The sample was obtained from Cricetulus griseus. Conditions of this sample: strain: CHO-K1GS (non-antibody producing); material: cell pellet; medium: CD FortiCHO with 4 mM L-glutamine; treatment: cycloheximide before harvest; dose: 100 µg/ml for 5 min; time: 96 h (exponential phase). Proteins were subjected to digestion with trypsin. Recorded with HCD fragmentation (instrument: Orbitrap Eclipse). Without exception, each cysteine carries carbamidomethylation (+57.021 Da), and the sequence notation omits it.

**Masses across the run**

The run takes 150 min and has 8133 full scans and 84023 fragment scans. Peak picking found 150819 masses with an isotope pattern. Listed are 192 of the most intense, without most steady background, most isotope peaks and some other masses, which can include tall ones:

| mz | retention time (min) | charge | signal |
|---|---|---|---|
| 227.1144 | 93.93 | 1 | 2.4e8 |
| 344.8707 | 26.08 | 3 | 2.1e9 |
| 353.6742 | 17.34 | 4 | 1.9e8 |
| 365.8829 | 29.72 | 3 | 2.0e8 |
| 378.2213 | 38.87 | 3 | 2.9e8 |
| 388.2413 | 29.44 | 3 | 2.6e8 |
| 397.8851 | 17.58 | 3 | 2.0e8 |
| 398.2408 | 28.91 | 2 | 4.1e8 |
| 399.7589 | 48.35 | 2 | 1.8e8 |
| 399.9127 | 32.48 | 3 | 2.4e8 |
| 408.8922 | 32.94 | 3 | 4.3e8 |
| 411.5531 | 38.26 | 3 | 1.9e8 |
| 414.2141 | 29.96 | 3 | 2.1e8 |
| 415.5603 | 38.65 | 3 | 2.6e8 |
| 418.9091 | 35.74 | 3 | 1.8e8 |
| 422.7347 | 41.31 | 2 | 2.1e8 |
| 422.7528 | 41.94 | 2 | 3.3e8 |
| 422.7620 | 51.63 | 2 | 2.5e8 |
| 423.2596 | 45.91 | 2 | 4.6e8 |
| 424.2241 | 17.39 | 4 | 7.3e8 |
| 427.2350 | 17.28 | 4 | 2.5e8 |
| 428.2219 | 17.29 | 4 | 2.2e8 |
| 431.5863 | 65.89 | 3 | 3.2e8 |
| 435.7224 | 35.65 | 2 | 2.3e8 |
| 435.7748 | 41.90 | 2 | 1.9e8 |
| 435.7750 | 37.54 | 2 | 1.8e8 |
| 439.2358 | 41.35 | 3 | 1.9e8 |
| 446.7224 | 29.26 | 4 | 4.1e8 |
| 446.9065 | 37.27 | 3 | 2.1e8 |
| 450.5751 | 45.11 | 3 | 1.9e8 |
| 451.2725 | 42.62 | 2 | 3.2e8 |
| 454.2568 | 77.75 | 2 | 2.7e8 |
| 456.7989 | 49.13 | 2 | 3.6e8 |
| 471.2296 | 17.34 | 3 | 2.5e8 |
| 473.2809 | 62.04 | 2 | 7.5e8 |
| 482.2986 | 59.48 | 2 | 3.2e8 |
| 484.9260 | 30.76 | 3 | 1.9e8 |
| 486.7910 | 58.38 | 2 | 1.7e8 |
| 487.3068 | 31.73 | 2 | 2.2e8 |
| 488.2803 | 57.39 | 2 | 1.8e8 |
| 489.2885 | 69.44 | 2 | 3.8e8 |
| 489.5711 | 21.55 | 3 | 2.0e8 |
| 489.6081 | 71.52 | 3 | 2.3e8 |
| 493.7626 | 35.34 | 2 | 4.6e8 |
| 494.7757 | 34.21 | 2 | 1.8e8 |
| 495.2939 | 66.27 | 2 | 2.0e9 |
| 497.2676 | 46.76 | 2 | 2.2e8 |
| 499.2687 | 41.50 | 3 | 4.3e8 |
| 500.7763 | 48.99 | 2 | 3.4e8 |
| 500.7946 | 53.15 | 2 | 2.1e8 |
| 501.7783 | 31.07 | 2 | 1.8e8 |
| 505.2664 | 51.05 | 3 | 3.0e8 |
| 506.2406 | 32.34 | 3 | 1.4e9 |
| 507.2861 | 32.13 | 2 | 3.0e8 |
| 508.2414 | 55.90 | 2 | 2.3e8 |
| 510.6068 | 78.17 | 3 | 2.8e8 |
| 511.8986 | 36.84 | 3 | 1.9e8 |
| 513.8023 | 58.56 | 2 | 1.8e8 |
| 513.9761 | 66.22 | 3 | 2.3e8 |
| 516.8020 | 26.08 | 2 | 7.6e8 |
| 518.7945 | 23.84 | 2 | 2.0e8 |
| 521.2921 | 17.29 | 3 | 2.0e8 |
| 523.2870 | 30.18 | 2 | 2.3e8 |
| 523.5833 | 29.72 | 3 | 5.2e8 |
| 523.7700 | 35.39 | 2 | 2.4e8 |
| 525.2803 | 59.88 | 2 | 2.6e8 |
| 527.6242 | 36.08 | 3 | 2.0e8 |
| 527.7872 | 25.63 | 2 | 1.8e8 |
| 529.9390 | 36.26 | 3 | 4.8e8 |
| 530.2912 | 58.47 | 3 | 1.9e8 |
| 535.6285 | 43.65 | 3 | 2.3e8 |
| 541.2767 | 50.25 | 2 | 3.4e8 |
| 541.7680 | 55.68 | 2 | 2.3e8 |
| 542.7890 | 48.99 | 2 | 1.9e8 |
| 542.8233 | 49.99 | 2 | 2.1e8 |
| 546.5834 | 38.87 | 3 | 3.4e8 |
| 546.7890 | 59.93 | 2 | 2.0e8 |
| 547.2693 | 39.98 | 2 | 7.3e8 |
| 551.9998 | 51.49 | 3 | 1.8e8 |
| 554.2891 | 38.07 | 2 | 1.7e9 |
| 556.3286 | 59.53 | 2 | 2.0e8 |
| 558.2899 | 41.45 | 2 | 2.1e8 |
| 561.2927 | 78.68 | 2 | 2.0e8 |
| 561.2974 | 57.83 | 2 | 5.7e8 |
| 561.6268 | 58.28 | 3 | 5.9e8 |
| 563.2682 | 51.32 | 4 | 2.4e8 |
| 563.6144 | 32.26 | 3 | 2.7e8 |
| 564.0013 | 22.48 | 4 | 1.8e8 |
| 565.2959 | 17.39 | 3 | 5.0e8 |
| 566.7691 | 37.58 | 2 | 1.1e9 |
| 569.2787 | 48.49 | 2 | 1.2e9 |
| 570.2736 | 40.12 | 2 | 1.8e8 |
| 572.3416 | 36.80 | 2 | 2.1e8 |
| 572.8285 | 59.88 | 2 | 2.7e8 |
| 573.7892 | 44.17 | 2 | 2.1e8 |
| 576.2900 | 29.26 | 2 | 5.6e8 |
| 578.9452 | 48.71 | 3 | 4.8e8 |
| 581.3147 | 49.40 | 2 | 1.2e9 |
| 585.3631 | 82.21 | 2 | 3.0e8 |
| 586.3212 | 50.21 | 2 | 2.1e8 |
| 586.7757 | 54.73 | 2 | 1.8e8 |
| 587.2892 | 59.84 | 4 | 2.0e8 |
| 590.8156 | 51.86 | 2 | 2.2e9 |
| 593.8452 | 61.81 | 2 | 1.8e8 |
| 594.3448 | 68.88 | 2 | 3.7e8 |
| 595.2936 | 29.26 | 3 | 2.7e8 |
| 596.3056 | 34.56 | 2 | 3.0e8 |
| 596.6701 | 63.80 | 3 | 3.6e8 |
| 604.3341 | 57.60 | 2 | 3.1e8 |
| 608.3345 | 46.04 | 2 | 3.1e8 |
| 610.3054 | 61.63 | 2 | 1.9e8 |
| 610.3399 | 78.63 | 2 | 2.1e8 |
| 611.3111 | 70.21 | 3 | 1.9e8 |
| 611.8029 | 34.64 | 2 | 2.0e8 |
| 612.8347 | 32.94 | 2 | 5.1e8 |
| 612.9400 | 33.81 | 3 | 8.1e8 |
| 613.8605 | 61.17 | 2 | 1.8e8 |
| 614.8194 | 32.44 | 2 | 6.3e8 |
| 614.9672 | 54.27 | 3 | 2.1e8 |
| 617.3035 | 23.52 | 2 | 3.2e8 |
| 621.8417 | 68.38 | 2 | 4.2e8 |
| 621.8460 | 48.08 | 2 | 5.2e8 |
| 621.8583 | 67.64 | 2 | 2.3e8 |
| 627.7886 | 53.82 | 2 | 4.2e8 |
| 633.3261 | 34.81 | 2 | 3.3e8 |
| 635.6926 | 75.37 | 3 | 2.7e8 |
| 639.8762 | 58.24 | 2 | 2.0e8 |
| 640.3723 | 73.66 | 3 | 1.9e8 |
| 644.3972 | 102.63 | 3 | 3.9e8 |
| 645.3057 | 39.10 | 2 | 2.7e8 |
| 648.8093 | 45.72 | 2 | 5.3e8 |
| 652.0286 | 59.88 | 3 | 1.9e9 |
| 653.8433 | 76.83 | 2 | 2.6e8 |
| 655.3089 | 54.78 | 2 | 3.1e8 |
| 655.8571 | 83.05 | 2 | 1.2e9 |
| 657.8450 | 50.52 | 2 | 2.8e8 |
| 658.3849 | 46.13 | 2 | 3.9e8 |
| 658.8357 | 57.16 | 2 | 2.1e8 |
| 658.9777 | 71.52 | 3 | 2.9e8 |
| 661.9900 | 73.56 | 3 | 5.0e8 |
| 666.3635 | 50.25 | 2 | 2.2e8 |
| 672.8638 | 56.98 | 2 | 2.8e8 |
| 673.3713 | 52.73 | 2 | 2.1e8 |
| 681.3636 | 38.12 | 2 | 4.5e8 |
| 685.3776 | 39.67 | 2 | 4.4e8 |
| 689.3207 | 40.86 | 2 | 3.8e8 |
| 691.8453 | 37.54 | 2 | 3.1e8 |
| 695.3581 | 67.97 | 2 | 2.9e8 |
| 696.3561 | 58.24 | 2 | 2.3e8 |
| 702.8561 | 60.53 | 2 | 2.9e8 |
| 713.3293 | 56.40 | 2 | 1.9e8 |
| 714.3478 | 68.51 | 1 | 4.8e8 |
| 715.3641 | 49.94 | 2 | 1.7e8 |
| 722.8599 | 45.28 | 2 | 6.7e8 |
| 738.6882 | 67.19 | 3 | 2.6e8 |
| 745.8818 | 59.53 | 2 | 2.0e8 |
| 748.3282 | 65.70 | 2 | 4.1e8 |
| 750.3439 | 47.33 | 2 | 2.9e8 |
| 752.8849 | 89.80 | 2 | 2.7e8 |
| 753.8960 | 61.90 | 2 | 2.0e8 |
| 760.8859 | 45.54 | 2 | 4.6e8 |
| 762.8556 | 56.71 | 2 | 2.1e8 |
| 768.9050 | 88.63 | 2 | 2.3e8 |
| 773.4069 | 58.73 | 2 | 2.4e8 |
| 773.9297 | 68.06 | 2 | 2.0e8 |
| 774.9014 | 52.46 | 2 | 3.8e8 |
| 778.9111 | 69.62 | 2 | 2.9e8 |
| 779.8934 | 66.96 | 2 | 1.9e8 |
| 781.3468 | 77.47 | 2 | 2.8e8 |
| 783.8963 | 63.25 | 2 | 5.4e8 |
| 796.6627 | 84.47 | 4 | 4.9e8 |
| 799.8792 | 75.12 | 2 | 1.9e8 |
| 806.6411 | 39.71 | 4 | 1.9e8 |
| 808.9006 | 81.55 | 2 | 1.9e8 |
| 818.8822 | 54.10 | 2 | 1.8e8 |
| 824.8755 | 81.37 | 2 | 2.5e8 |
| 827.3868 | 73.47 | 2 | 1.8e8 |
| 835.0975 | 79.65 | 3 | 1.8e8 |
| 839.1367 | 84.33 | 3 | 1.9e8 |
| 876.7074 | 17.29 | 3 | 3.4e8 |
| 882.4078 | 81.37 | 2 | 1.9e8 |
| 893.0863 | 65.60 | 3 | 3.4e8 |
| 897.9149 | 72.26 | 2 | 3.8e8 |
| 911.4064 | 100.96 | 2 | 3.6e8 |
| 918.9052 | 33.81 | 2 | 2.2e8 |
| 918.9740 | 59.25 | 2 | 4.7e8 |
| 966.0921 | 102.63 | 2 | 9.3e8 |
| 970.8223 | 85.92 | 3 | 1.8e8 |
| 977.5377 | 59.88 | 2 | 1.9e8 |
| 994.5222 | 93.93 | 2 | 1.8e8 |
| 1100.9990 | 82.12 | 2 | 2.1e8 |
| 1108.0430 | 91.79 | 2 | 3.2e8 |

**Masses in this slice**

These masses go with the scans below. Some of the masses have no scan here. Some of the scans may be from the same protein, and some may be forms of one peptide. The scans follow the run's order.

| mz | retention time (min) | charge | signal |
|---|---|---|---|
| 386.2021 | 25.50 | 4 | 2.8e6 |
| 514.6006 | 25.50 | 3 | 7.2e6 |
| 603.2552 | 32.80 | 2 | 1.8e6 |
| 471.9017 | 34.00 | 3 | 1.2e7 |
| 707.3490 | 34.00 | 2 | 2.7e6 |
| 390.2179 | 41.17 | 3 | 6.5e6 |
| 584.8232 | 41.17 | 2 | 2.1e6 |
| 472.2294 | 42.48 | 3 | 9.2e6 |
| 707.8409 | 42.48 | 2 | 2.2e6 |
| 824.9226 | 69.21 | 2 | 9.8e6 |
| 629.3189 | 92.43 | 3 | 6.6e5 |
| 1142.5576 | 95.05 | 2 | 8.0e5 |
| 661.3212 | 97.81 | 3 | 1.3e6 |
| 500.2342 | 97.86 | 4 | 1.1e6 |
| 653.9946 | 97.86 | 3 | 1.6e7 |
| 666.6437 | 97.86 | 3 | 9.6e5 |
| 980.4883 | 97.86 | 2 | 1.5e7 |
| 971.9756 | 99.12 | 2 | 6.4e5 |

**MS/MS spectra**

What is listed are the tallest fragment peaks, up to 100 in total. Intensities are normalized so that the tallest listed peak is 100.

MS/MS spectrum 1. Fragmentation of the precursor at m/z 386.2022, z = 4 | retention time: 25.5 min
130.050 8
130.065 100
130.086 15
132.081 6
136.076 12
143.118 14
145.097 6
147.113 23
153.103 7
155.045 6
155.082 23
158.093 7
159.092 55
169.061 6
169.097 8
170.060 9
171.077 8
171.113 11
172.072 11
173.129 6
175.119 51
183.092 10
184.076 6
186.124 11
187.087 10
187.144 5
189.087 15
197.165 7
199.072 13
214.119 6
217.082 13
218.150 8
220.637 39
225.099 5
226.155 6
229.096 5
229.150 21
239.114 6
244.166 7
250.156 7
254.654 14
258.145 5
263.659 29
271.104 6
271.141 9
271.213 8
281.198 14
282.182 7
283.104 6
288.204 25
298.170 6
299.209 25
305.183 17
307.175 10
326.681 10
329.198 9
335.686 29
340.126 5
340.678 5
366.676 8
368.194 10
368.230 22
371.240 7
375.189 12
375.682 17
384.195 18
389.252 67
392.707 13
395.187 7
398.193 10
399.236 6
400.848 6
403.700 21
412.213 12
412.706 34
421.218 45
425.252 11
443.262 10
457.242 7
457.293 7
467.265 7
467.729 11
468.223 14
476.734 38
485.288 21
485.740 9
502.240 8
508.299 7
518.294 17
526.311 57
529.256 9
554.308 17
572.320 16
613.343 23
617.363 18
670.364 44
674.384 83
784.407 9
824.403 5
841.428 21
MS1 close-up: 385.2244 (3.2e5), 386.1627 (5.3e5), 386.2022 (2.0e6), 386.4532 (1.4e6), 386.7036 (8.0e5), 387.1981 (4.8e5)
Ions assigned: y1 175.119; y2 288.204; y3 389.252; y4 526.311; y4²⁺ 263.659; y5 613.343; y5²⁺ 307.175; y6 670.364; y6²⁺ 335.686; y7 784.407; y7²⁺ 392.707; y8 841.428; y8²⁺ 421.218; y9²⁺ 485.740; y10²⁺ 529.256; b2 186.124; b3 299.209; b4 485.288; b5 572.320; y1-NH3 158.093; y3-H2O 371.240; y4-H2O 508.299; y4-H2O²⁺ 254.654; y5-H2O²⁺ 298.170; y6-H2O²⁺ 326.681; y7-NH3²⁺ 384.195; y8-NH3 824.403; y8-H2O²⁺ 412.213; y8-NH3²⁺ 412.706; y9-H2O²⁺ 476.734; b2-NH3 169.097; b3-H2O 281.198; b3-NH3 282.182; b5-H2O 554.308; a3 271.213; a4 457.293; int GI-CO 143.118; int GI 171.113; int GN 172.072; int SE-CO 189.087; int SE-H2O 199.072; int SE 217.082; int SH 225.099; int HT 239.114; Imm-W 159.092
Top candidate: KGIWSEGNGSHTIR, probability 0.99
Protein: Staphylococcal nuclease domain-containing protein (Snd1, A0A9J7JA06)

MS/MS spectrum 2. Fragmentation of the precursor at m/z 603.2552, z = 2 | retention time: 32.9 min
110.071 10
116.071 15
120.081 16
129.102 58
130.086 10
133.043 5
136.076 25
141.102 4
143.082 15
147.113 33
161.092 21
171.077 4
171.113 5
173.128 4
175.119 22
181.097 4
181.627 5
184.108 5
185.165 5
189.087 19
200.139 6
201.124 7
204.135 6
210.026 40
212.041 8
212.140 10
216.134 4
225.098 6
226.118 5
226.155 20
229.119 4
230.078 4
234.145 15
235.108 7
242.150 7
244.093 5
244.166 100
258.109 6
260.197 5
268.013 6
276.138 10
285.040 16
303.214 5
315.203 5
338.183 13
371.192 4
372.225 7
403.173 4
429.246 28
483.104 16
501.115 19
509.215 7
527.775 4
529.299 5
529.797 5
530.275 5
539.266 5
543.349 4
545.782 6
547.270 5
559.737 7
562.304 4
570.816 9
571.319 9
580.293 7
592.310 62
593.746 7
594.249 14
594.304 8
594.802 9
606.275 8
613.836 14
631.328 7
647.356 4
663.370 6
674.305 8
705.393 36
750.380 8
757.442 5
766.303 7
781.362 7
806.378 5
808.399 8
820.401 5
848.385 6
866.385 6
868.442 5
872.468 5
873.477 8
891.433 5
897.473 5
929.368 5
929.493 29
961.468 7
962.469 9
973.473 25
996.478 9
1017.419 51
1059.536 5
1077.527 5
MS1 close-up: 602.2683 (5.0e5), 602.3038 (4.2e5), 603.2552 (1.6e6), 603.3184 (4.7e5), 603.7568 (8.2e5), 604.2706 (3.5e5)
Ions assigned: none
Top candidate: none found

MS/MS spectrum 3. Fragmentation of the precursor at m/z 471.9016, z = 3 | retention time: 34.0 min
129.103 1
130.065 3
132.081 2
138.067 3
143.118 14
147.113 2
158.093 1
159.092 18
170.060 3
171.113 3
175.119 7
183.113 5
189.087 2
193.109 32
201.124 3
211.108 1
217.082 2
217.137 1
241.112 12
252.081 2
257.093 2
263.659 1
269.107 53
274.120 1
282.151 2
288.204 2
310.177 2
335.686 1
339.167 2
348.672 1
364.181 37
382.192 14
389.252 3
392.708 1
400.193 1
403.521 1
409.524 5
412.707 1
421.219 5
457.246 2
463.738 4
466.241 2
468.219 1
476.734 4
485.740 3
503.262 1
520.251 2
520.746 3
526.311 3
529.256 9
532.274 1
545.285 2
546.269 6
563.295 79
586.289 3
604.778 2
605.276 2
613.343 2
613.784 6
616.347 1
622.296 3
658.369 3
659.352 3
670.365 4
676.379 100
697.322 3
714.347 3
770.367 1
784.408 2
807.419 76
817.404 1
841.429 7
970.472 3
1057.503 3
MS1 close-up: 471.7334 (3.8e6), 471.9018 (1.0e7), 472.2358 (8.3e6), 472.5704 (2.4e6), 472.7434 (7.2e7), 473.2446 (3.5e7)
Against scan 1, this peptide measures about 128.10 Da lighter. The peaks in common include that scan's y6, y6²⁺, y7, y7²⁺, y8, y8²⁺, y9²⁺ and y10²⁺. Moved by the same mass: scan 1's b3 to 171.113 (b2 here).
Ions assigned: y1 175.119; y2 288.204; y3 389.252; y4 526.311; y4²⁺ 263.659; y5 613.343; y6 670.365; y6²⁺ 335.686; y7 784.408; y7²⁺ 392.708; y8 841.429; y8²⁺ 421.219; y9 970.472; y9²⁺ 485.740; y10 1057.503; y10²⁺ 529.256; y11²⁺ 622.296; b2 171.113; y1-NH3 158.093; y8-NH3²⁺ 412.707; y9-H2O²⁺ 476.734; y10-H2O²⁺ 520.251; y10-NH3²⁺ 520.746; y11-NH3²⁺ 613.784; a2 143.118; Imm-W 159.092
Top candidate: GIWSEGNGSHTIR, probability 0.99
Protein: Staphylococcal nuclease domain-containing protein (Snd1, A0A9J7JA06)
Probable second peptide in the scan: HMLPSGFR (2+, m/z 472.74): b2 269.107; b3 382.192; y4 466.241; y5 563.295; y6 676.379; b7 770.367; y7 807.419

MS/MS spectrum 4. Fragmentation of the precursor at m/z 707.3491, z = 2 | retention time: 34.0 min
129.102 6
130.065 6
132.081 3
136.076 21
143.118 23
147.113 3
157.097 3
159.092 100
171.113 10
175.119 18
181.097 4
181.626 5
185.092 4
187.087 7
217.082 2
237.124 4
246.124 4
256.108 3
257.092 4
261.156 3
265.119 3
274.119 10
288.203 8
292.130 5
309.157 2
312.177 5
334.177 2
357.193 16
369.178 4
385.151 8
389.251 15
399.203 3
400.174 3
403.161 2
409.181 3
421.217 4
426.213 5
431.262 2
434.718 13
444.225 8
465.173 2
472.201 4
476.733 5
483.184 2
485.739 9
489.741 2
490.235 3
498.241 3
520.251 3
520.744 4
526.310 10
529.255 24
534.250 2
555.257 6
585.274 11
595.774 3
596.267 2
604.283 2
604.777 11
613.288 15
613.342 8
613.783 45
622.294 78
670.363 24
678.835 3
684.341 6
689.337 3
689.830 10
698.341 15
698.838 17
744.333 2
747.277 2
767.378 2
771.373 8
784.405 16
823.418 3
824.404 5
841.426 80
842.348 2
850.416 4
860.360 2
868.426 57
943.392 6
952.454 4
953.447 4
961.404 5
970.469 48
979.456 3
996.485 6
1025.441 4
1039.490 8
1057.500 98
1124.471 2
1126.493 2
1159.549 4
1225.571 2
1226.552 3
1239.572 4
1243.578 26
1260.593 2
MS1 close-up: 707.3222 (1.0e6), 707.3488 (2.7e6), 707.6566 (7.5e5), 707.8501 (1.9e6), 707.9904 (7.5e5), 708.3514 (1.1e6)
Same neutral mass as scan 3, at another charge and at about the same time. Recurring here: that scan's y7, y8, y8²⁺, y9, y9²⁺, y10, y10²⁺ and y11²⁺.
Ions assigned: y1 175.119; y2 288.203; y3 389.251; y4 526.310; y5 613.342; y6 670.363; y7 784.405; y8 841.426; y8²⁺ 421.217; y9 970.469; y9²⁺ 485.739; y10 1057.500; y10²⁺ 529.255; y11 1243.578; y11²⁺ 622.294; y12²⁺ 678.835; b2 171.113; b3 357.193; b4 444.225; b7 744.333; b10 1025.441; b11 1126.493; b12 1239.572; y7-NH3 767.378; y8-H2O 823.418; y8-NH3 824.404; y9-H2O 952.454; y9-NH3 953.447; y9-H2O²⁺ 476.733; y10-H2O 1039.490; y10-H2O²⁺ 520.251; y10-NH3²⁺ 520.744; y11-H2O 1225.571; y11-NH3 1226.552; y11-H2O²⁺ 613.288; y11-NH3²⁺ 613.783; b4-H2O 426.213; b5-H2O 555.257; a2 143.118; p-H2O²⁺ 698.341; p-NH3²⁺ 698.838; int SE 217.082; int WS-CO 246.124; int WS-H2O 256.108; int WS 274.119; int WSE-H2O 385.151; int WSE 403.161; Imm-W 159.092
Top candidate: GIWSEGNGSHTIR, probability 0.99
Protein: Staphylococcal nuclease domain-containing protein (Snd1, A0A9J7JA06)

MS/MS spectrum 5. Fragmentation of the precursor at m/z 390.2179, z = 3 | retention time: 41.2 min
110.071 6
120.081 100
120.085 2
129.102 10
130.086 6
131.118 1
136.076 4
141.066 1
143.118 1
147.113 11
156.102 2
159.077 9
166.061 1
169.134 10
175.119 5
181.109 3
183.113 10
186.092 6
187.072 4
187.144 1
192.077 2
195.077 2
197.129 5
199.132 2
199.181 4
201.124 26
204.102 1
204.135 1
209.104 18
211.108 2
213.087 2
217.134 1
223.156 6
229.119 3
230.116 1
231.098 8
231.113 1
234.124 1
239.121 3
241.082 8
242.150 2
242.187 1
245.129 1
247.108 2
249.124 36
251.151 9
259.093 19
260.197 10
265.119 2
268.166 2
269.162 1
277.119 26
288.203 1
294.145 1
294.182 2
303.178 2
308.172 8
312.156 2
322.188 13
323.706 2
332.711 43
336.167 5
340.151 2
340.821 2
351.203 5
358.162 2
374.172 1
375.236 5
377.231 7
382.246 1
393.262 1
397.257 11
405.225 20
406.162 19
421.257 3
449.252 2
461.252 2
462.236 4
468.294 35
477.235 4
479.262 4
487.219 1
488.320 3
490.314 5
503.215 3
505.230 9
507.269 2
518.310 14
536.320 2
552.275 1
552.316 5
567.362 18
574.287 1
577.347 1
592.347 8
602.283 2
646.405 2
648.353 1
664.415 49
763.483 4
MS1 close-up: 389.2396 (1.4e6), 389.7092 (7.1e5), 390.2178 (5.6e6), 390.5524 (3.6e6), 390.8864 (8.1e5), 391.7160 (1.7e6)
Ions assigned: y1 147.113; y2 260.197; y3 397.257; y3²⁺ 199.132; y4 468.294; y5 567.362; y6 664.415; y6²⁺ 332.711; y7 763.483; y7²⁺ 382.246; b2 277.119; b3 406.162; b4 505.230; b5 602.283; y1-H2O 129.102; y1-NH3 130.086; y2-H2O 242.187; b4-H2O 487.219; a2 249.124; a4 477.235; a5 574.287; int VP-CO 169.134; int AH-CO 181.109; int VP 197.129; int EV-CO 201.124; int AH 209.104; int EV-H2O 211.108; int HI-CO 223.156; int EV 229.119; int EE-CO 231.098; int EE-H2O 241.082; int HI 251.151; int EE 259.093; int PVA 268.166; int VAH 308.172; int AHI 322.188; int EEV-H2O 340.151; int EEV 358.162; int PVAH 405.225; int VAHI 421.257; int PVAHI 518.310; Imm-H 110.071; Imm-F 120.081
Top candidate: FEEVPVAHIK, probability 0.99
Protein: Small ribosomal subunit protein uS11m (Mrps11, G3IHZ9)

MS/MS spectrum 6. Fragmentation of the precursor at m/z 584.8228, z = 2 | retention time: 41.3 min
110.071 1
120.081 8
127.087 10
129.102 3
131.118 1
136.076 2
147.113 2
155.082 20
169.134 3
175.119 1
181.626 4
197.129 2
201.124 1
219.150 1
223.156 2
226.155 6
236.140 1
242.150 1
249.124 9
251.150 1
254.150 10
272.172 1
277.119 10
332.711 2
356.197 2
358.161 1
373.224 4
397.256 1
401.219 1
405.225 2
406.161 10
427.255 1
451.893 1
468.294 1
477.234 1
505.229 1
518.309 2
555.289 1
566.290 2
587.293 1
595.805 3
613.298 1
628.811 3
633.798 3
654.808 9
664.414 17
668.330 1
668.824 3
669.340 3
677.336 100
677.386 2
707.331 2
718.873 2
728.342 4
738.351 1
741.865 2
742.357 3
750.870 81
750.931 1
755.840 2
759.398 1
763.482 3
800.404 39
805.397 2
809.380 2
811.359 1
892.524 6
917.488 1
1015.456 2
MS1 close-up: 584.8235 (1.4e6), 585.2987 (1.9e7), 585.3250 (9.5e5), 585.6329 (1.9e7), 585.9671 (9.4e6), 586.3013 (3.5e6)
The same neutral mass as scan 5, at another charge and at about the same time. Recurring here: scan 5's b3, b4, y1, y3, y4, y6, y6²⁺ and y7.
Ions assigned: y1 147.113; y3 397.256; y4 468.294; y6 664.414; y6²⁺ 332.711; y7 763.482; y8 892.524; b2 277.119; b3 406.161; b4 505.229; y1-H2O 129.102; a2 249.124; a4 477.234; Imm-H 110.071; Imm-F 120.081
Top candidate: FEEVPVAHIK, probability 0.99
Protein: Small ribosomal subunit protein uS11m (Mrps11, G3IHZ9)

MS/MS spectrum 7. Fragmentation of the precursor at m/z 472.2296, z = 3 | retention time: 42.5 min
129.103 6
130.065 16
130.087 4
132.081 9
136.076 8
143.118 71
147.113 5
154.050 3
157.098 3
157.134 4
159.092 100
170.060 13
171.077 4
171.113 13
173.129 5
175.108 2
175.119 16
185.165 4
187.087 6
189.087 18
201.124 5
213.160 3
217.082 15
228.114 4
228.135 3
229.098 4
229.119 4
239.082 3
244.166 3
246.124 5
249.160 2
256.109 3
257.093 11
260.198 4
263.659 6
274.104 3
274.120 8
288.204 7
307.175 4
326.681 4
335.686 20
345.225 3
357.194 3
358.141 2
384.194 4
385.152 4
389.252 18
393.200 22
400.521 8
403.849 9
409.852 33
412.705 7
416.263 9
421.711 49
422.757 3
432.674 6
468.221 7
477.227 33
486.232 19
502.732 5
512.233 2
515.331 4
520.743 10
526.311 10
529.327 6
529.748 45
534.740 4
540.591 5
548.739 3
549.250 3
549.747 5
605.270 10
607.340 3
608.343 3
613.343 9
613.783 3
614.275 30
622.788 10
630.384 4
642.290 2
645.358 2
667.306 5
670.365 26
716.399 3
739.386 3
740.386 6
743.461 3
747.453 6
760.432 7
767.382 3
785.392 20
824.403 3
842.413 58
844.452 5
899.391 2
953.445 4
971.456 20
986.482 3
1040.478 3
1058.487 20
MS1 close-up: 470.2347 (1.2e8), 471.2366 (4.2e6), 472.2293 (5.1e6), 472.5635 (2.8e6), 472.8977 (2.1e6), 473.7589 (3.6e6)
Compared with scan 4, this peptide measures about 0.98 Da heavier. Shared peaks include that scan's b2, b3, y1, y2, y3, y4, y5 and y6. Shifted by that mass, divided by the ion's charge: that scan's y7 to 785.392, y8 to 842.413, y8²⁺ to 421.711, y9 to 971.456, y9²⁺ to 486.232.
Ions assigned: y1 175.119; y2 288.204; y3 389.252; y4 526.311; y4²⁺ 263.659; y5 613.343; y5²⁺ 307.175; y6 670.365; y6²⁺ 335.686; y7 785.392; y7²⁺ 393.200; y8 842.413; y8²⁺ 421.711; y9 971.456; y9²⁺ 486.232; y10 1058.487; y10²⁺ 529.748; y11²⁺ 622.788; b2 171.113; b3 357.194; y6-H2O²⁺ 326.681; y7-H2O 767.382; y7-H2O²⁺ 384.194; y8-H2O 824.403; y8-H2O²⁺ 412.705; y9-H2O 953.445; y9-H2O²⁺ 477.227; y10-H2O 1040.478; y10-H2O²⁺ 520.743; y11-H2O²⁺ 613.783; y11-NH3²⁺ 614.275; a2 143.118; int SE-CO 189.087; int SE 217.082; int WS-CO 246.124; int WS-H2O 256.109; int SEG 274.104; int WS 274.120; Imm-W 159.092
Top candidate: GIWSEGN(+0.98)GSHTIR, probability 0.99
Protein: Staphylococcal nuclease domain-containing protein (Snd1, A0A9J7JA06)

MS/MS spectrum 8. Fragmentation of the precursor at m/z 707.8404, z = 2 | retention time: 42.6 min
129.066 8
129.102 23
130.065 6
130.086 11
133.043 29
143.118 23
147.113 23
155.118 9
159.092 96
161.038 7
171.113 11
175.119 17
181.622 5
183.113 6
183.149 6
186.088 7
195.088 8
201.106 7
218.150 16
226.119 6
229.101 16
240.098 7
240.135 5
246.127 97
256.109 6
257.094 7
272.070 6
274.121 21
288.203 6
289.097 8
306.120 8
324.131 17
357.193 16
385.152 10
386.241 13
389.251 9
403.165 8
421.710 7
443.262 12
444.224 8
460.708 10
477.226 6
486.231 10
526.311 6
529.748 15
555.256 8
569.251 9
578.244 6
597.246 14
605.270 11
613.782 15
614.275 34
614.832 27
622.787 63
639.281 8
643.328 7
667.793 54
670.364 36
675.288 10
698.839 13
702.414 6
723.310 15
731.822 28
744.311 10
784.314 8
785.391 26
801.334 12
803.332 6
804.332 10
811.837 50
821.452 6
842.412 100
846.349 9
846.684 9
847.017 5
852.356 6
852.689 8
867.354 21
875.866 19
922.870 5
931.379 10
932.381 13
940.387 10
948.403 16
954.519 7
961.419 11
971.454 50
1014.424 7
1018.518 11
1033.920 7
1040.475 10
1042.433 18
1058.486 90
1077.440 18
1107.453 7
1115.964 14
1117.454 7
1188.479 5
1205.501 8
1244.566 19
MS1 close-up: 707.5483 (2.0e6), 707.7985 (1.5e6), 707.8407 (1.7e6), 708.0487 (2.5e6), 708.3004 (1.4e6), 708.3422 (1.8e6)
The same neutral mass as scan 7, at another charge and at about the same time. Shared peaks include scan 7's y7, y8, y8²⁺, y9, y9²⁺, y10, y10²⁺ and y11²⁺.
Ions assigned: y1 175.119; y2 288.203; y3 389.251; y4 526.311; y6 670.364; y7 785.391; y8 842.412; y8²⁺ 421.710; y9 971.454; y9²⁺ 486.231; y10 1058.486; y10²⁺ 529.748; y11 1244.566; y11²⁺ 622.787; b2 171.113; b3 357.193; b4 444.224; y9-H2O²⁺ 477.226; y10-H2O 1040.475; y11-H2O²⁺ 613.782; y11-NH3²⁺ 614.275; b5-H2O 555.256; a2 143.118; p-H2O²⁺ 698.839; int WS-H2O 256.109; int WS 274.121; int WSE-H2O 385.152; int WSE 403.165; Imm-W 159.092
Top candidate: GIWSEGN(+0.98)GSHTIR, probability 0.99
Protein: Staphylococcal nuclease domain-containing protein (Snd1, A0A9J7JA06)

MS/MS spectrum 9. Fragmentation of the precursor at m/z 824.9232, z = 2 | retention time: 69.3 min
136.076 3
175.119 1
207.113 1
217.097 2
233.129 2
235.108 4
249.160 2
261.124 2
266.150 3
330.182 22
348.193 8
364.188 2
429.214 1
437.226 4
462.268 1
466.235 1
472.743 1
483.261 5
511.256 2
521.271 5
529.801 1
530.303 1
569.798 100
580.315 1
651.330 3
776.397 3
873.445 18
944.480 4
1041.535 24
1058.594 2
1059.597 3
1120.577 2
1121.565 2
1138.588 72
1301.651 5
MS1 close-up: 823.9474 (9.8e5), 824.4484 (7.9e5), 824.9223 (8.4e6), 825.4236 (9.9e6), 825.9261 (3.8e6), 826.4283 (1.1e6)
Ions assigned: y1 175.119; y4 462.268; y8²⁺ 437.226; y9 944.480; y9²⁺ 472.743; y10 1041.535; y10²⁺ 521.271; y11 1138.588; y11²⁺ 569.798; y12 1301.651; y12²⁺ 651.330; b2 235.108; b3 348.193; b4 511.256; b7 776.397; b8 873.445; y11-H2O 1120.577; y11-NH3 1121.565; b2-H2O 217.097; b3-H2O 330.182; a2 207.113; a4 483.261; int YP-CO 233.129; int YP 261.124; int PPA 266.150; int SIY 364.188; int YPPA 429.214; Imm-Y 136.076
Top candidate: FSIYPPAPGQESSLR, probability 0.99
Protein: Small ribosomal subunit protein uS11m (Mrps11, G3IHZ9)

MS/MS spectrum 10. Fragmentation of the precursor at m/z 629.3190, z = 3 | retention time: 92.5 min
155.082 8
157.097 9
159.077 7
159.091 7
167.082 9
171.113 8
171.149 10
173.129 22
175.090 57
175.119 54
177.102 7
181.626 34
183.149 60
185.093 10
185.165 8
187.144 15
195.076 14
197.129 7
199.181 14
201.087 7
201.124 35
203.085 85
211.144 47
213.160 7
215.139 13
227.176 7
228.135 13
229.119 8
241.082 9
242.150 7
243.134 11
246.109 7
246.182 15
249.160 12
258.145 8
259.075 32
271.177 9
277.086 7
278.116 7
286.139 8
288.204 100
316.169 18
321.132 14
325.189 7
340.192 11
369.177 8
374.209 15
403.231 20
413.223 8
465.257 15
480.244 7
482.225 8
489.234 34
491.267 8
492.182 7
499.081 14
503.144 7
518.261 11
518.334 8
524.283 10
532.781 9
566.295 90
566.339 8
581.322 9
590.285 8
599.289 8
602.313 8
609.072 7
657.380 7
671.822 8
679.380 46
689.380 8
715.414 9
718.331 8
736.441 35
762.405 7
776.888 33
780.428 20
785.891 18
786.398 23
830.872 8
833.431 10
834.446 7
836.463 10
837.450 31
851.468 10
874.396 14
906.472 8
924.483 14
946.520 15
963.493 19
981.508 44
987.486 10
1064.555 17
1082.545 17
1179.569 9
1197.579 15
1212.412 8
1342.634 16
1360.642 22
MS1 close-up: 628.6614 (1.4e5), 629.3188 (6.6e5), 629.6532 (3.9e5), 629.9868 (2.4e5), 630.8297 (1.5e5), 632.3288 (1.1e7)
Ions assigned: y1 175.119; y2 288.204; y3 403.231; y4 566.295; y5 679.380; y5²⁺ 340.192; y6 780.428; y7 837.450; y8 924.483; y9 981.508; y10 1082.545; y11 1197.579; y11²⁺ 599.289; y12 1360.642; y14²⁺ 785.891; b2 203.085; b3 316.169; b4 413.223; y2-NH3 271.177; y8-H2O 906.472; y9-H2O 963.493; y11-H2O 1179.569; y11-H2O²⁺ 590.285; y12-H2O 1342.634; y12-H2O²⁺ 671.822; y14-H2O²⁺ 776.888; y15-H2O²⁺ 833.431; a2 175.090; int TG 159.077; int LP-CO 183.149; int TI-CO 187.144; int TI-H2O 197.129; int DL-CO 201.124; int LP 211.144; int TI 215.139; int DL 229.119; int TGS 246.109; int PLY 374.209; int PLYD 489.234; y14²⁺ iso1 786.398
Top candidate: AMLPLYDTGSGTIYDLR, probability 0.99
Protein: heparosan-N-sulfate-glucuronate 5-epimerase (Glce, A0A9J7G0M2)

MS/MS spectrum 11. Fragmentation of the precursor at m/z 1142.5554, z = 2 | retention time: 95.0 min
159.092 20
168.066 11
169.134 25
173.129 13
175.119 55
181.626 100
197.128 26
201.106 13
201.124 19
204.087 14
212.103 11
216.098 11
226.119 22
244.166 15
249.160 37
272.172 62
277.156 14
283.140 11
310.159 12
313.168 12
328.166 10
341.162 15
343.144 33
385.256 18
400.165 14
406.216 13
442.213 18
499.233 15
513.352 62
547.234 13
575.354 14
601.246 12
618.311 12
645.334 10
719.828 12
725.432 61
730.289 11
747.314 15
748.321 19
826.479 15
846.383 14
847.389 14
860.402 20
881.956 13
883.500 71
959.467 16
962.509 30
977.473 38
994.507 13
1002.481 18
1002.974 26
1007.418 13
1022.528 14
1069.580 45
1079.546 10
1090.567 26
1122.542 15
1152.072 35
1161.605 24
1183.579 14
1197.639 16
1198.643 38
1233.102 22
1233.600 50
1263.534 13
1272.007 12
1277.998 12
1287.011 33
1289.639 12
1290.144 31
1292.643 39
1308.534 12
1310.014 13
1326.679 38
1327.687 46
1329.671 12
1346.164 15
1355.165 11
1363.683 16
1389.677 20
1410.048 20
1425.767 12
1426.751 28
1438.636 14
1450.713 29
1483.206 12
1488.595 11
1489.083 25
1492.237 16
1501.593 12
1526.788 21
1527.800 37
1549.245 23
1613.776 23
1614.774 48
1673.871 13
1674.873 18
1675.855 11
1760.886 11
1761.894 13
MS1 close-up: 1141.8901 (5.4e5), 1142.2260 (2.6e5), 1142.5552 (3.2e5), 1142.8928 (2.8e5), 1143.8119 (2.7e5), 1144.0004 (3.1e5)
Ions assigned: y1 175.119; y5 575.354; y9 962.509; y10 1090.567; y11 1161.605; y12 1292.643; y13 1363.683; y14 1450.713; y15 1613.776; y18²⁺ 977.473; b2 201.124; a2 173.129; Imm-W 159.092; y15 iso1 1614.774
Top candidate: SLEPGWYSAMAQGQAMSTLVR at M+1, probability 0.99
Protein: heparosan-N-sulfate-glucuronate 5-epimerase (Glce, A0A9J7G0M2)

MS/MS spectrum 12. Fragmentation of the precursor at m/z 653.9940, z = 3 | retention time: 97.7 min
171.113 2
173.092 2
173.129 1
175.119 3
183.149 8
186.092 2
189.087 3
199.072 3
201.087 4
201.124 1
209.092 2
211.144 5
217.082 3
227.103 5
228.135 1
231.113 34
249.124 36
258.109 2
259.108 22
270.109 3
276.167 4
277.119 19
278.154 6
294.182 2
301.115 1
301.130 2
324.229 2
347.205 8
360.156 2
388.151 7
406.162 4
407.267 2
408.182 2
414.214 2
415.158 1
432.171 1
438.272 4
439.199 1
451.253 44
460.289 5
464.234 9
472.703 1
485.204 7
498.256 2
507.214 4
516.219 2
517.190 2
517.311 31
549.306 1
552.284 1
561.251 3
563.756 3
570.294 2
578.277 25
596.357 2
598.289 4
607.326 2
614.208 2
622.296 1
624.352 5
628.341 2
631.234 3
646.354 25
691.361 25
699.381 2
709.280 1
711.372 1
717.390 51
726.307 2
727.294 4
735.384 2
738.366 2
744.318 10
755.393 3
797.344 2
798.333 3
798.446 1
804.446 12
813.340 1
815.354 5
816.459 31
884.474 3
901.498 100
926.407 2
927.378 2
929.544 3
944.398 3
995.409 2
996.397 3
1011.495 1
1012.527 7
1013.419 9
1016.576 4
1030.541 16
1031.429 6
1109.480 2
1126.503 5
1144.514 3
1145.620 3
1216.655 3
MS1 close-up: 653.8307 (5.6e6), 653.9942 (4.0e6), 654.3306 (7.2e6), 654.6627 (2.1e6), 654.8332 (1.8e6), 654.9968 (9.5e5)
Ions assigned: y1 175.119; y2 276.167; y3 347.205; y4 460.289; y5 517.311; y6 646.354; y7 717.390; y8 816.459; y9 929.544; y10 1016.576; y11 1145.620; y12 1216.655; b2 217.082; b4 388.151; b5 517.190; b6 631.234; b7 744.318; b8 815.354; b9 944.398; b10 1031.429; b11 1144.514; y6-H2O 628.341; y7-H2O 699.381; y8-H2O 798.446; b2-H2O 199.072; b6-NH3 614.208; b7-H2O 726.307; b7-NH3 727.294; b8-H2O 797.344; b8-NH3 798.333; b9-NH3 927.378; b10-H2O 1013.419; b11-H2O 1126.503; a2 189.087; int AEG 258.109; int NGE 301.115; int NGEN 415.158
Top candidate: DTNGENIAESLVAEGLATR, probability 0.99
Protein: Staphylococcal nuclease domain-containing protein (Snd1, A0A9J7JA06)
Probable second peptide in the scan: EFEPLLNWMK (2+, m/z 653.83): b2 277.119; y2 278.154; b3 406.162; y3 464.234; y4 578.277; y5 691.361; y6 804.446; y7 901.498; y8 1030.541

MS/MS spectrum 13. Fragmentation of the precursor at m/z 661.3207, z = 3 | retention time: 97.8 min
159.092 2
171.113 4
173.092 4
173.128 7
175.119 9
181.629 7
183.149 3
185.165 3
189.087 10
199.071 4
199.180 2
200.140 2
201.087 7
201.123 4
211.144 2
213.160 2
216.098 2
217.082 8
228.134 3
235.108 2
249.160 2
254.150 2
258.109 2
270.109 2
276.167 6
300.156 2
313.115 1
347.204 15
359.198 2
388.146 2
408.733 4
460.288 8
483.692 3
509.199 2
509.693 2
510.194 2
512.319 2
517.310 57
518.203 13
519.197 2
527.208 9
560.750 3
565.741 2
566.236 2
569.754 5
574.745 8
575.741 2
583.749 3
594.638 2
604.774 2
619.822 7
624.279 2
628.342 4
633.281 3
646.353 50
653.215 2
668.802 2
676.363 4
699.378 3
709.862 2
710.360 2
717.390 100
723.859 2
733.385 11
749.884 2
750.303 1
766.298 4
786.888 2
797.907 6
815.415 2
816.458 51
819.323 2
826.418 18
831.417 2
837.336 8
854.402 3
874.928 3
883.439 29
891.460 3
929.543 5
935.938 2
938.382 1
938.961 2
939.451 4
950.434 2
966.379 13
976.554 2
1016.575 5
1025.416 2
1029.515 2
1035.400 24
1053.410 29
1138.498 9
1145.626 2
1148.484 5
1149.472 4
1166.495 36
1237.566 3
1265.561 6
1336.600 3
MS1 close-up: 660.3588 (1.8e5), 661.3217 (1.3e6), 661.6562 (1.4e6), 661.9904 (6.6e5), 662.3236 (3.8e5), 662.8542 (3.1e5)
Against scan 12, this peptide measures about 21.98 Da heavier. The peaks in common include that scan's y4, y5, y6, y7, y8, y9, y10 and y11. Shifted by that mass: that scan's b6 to 653.215, b7 to 766.298, b8 to 837.336, b9 to 966.379, b10 to 1053.410.
Ions assigned: y1 175.119; y2 276.167; y3 347.204; y4 460.288; y5 517.310; y6 646.353; y7 717.390; y7²⁺ 359.198; y8 816.458; y8²⁺ 408.733; y9 929.543; y10 1016.575; y11 1145.626; y15²⁺ 797.907; y16²⁺ 826.418; y17²⁺ 883.439; b2 217.082; b4 388.146; b6 653.215; b7 766.298; b8 837.336; b9 966.379; b10 1053.410; b11 1166.495; b12 1265.561; b13 1336.600; y6-H2O 628.342; y7-H2O 699.378; y17-NH3²⁺ 874.928; b2-H2O 199.071; b3-H2O 313.115; b8-H2O 819.323; b10-H2O 1035.400; b11-H2O 1148.484; b11-NH3 1149.472; a2 189.087; a9 938.382; a10 1025.416; a11 1138.498; a12 1237.566; int VA 171.113; int AT 173.092; int SL-CO 173.128; int LV-CO 185.165; int NI-CO 200.140; int AE 201.087; int SL 201.123; int LV 213.160; int TN 216.098; int NI 228.134; int AEG 258.109; int VAE 300.156
Top candidate: DTNGENIAESLVAEGLATR, carrying a sodium ion in place of a proton (+21.982 Da) at an undetermined site, probability 0.90
Protein: Staphylococcal nuclease domain-containing protein (Snd1, A0A9J7JA06)

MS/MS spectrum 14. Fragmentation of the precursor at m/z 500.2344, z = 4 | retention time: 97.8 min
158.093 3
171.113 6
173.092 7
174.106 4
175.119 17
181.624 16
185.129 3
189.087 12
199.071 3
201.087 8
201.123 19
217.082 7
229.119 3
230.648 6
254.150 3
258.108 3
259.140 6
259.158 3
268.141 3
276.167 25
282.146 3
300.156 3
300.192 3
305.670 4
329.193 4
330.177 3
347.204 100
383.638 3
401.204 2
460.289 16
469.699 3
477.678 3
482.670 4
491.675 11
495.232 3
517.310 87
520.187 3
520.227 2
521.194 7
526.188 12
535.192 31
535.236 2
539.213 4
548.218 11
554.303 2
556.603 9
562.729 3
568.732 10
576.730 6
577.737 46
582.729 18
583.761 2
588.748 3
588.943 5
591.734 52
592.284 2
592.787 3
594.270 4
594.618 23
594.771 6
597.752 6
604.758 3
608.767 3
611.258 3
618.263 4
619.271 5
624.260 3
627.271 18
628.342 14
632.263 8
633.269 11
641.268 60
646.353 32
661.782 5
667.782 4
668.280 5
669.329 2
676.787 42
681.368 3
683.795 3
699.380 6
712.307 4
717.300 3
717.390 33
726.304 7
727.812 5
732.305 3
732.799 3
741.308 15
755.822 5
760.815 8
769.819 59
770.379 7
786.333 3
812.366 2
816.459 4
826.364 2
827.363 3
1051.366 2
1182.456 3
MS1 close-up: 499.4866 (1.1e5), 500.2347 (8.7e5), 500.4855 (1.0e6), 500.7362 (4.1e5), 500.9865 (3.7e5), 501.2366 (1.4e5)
Against scan 12, this peptide measures about 37.95 Da heavier. Shared peaks include that scan's y1, y2, y3, y4, y5, y6, y7 and y8. Shifted by that mass: that scan's b11 to 1182.456.
Ions assigned: y1 175.119; y2 276.167; y3 347.204; y3²⁺ 174.106; y4 460.289; y4²⁺ 230.648; y5 517.310; y5²⁺ 259.158; y6 646.353; y7 717.390; y8 816.459; y11²⁺ 592.284; b2 217.082; b11 1182.456; y1-NH3 158.093; y2-NH3 259.140; y3-H2O 329.193; y3-NH3 330.177; y6-H2O 628.342; y7-H2O 699.380; b2-H2O 199.071; b7-H2O 726.304; b10-H2O 1051.366; a2 189.087; int AEG 258.108; int VAE-H2O 282.146; int VAE 300.156; int SLV 300.192; y11²⁺ iso1 592.787
Top candidate: DTNGENIAESLVAEGLATR and a calcium ion in place of two protons (+37.947 Da), position not fixed by the fragments, probability 0.90
Protein: Staphylococcal nuclease domain-containing protein (Snd1, A0A9J7JA06)

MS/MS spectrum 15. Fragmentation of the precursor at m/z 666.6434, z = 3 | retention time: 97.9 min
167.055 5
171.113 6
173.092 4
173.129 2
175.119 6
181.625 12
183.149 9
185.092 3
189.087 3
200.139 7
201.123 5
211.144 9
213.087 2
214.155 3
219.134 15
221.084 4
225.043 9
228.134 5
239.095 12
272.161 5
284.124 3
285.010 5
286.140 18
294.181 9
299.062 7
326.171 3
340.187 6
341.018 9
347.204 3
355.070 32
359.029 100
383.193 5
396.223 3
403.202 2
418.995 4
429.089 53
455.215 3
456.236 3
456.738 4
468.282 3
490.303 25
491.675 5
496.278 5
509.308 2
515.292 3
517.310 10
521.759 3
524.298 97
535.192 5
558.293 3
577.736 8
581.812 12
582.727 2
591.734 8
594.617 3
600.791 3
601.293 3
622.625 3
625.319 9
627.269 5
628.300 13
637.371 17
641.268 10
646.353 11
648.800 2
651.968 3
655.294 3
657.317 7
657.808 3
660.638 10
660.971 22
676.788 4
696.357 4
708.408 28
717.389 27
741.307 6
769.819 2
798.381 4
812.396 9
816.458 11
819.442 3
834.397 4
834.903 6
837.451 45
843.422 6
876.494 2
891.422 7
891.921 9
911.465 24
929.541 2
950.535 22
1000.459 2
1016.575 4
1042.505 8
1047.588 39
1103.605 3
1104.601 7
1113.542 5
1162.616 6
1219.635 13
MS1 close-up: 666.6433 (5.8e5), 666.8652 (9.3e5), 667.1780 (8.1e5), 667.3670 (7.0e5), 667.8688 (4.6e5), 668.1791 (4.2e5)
Ions assigned: y1 175.119; y3 347.204; y5 517.310; y6 646.353; y7 717.389; y8 816.458; y9 929.541; y10 1016.575; y16²⁺ 834.397; y17²⁺ 891.422; y17³⁺ 594.617; y18³⁺ 628.300; a2 189.087; p-H2O³⁺ 660.638; p-NH3³⁺ 660.971; y16²⁺ iso1 834.903; y17²⁺ iso1 891.921
Top candidate: DTNGENIAESLVAEGLATR plus a calcium ion in place of two protons (+37.947 Da), site not determined, probability 0.40
Protein: Staphylococcal nuclease domain-containing protein (Snd1, A0A9J7JA06), if the peptide is right

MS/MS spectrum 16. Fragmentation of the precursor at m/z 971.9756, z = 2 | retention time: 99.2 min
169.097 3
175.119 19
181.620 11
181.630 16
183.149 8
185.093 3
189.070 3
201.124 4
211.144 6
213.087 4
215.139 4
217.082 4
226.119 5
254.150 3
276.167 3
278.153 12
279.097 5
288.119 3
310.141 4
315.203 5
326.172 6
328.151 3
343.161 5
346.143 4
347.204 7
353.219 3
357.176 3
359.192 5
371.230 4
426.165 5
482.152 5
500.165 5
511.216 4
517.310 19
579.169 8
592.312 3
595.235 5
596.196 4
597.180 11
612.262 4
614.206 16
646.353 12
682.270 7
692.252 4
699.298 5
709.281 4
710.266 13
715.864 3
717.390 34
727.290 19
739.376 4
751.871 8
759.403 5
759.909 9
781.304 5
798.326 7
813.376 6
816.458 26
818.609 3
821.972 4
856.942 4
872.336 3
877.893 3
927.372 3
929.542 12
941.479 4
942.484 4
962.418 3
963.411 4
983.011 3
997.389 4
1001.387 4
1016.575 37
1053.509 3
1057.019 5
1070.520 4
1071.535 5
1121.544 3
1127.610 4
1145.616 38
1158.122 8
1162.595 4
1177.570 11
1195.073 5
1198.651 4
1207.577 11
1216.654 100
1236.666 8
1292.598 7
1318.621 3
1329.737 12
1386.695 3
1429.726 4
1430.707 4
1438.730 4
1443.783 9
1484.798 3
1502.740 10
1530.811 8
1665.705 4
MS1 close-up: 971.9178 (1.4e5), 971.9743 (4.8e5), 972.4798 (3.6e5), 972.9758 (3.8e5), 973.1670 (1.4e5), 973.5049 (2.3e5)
Relative to scan 12, the neutral mass is about 17.02 Da lighter. The peaks in common include that scan's y5, y6, y7, y8, y9, y10, y11 and y12. Shifted by that mass: scan 12's b5 to 500.165, b6 to 614.206, b7 to 727.290, b8 to 798.326, b9 to 927.372.
Ions assigned: y1 175.119; y2 276.167; y3 347.204; y5 517.310; y6 646.353; y7 717.390; y8 816.458; y9 929.542; y10 1016.575; y11 1145.616; y12 1216.654; y13 1329.737; y14 1443.783; b2 217.082; b5 500.165; b6 614.206; b7 727.290; b8 798.326; b9 927.372; y11-H2O 1127.610; y12-H2O 1198.651; b5-H2O 482.152; b6-H2O 596.196; b6-NH3 597.180; b7-H2O 709.281; b7-NH3 710.266; b8-NH3 781.304; a7 699.298; int SL 201.124; int AES 288.119; int ENI 357.176; int SLVA 371.230
Top candidate: DTN(-17.03)GENIAESLVAEGLATR, probability 0.70
Protein: Staphylococcal nuclease domain-containing protein (Snd1, A0A9J7JA06), if the peptide is right

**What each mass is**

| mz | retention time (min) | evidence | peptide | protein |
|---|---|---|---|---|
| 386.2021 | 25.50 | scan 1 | KGIWSEGNGSHTIR | Snd1 |
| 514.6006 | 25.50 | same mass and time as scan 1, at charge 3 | KGIWSEGNGSHTIR | Snd1 |
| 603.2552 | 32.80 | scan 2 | unknown | - |
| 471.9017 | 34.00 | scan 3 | GIWSEGNGSHTIR | Snd1 |
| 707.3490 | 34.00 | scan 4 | GIWSEGNGSHTIR | Snd1 |
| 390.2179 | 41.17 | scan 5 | FEEVPVAHIK | Mrps11 |
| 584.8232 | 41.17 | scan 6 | FEEVPVAHIK | Mrps11 |
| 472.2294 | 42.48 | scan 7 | GIWSEGN(+0.98)GSHTIR | Snd1 |
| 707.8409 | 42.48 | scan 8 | GIWSEGN(+0.98)GSHTIR | Snd1 |
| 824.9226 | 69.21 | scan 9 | FSIYPPAPGQESSLR | Mrps11 |
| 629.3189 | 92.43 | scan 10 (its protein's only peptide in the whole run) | AMLPLYDTGSGTIYDLR | Glce (rests on one peptide) |
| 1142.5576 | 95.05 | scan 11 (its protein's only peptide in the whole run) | SLEPGWYSAMAQGQAMSTLVR at M+1 | Glce (rests on one peptide) |
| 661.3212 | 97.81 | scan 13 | DTNGENIAESLVAEGLATR plus a sodium ion in place of a proton (+21.982 Da), site not determined | Snd1 |
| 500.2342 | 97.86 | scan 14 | DTNGENIAESLVAEGLATR, carrying a calcium ion in place of two protons (+37.947 Da) at an undetermined site | Snd1 |
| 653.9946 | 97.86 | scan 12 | DTNGENIAESLVAEGLATR | Snd1 |
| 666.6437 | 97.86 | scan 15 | DTNGENIAESLVAEGLATR plus a calcium ion in place of two protons (+37.947 Da), site not determined (only a guess) | Snd1, if the peptide is right |
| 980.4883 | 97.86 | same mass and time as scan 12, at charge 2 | DTNGENIAESLVAEGLATR | Snd1 |
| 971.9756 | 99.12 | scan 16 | DTN(-17.03)GENIAESLVAEGLATR (uncertain) | Snd1, if the peptide is right |

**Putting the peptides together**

- Scans 1, 3, 4, 7, 8, 12, 13 and 14: 3 peptides of Staphylococcal nuclease domain-containing protein (Snd1, A0A9J7JA06). These scans cover residues 117-135 and 161-174 of its 921 residues. Scans 15 and 16 may belong here too.
- Scans 5, 6 and 9: 2 peptides of Small ribosomal subunit protein uS11m (Mrps11, G3IHZ9). These scans cover residues 57-71 and 77-86 of its 191 residues.
- Scans 10 and 11: 2 peptides of heparosan-N-sulfate-glucuronate 5-epimerase (Glce, A0A9J7G0M2). These scans cover residues 437-457 and 548-564 of its 618 residues.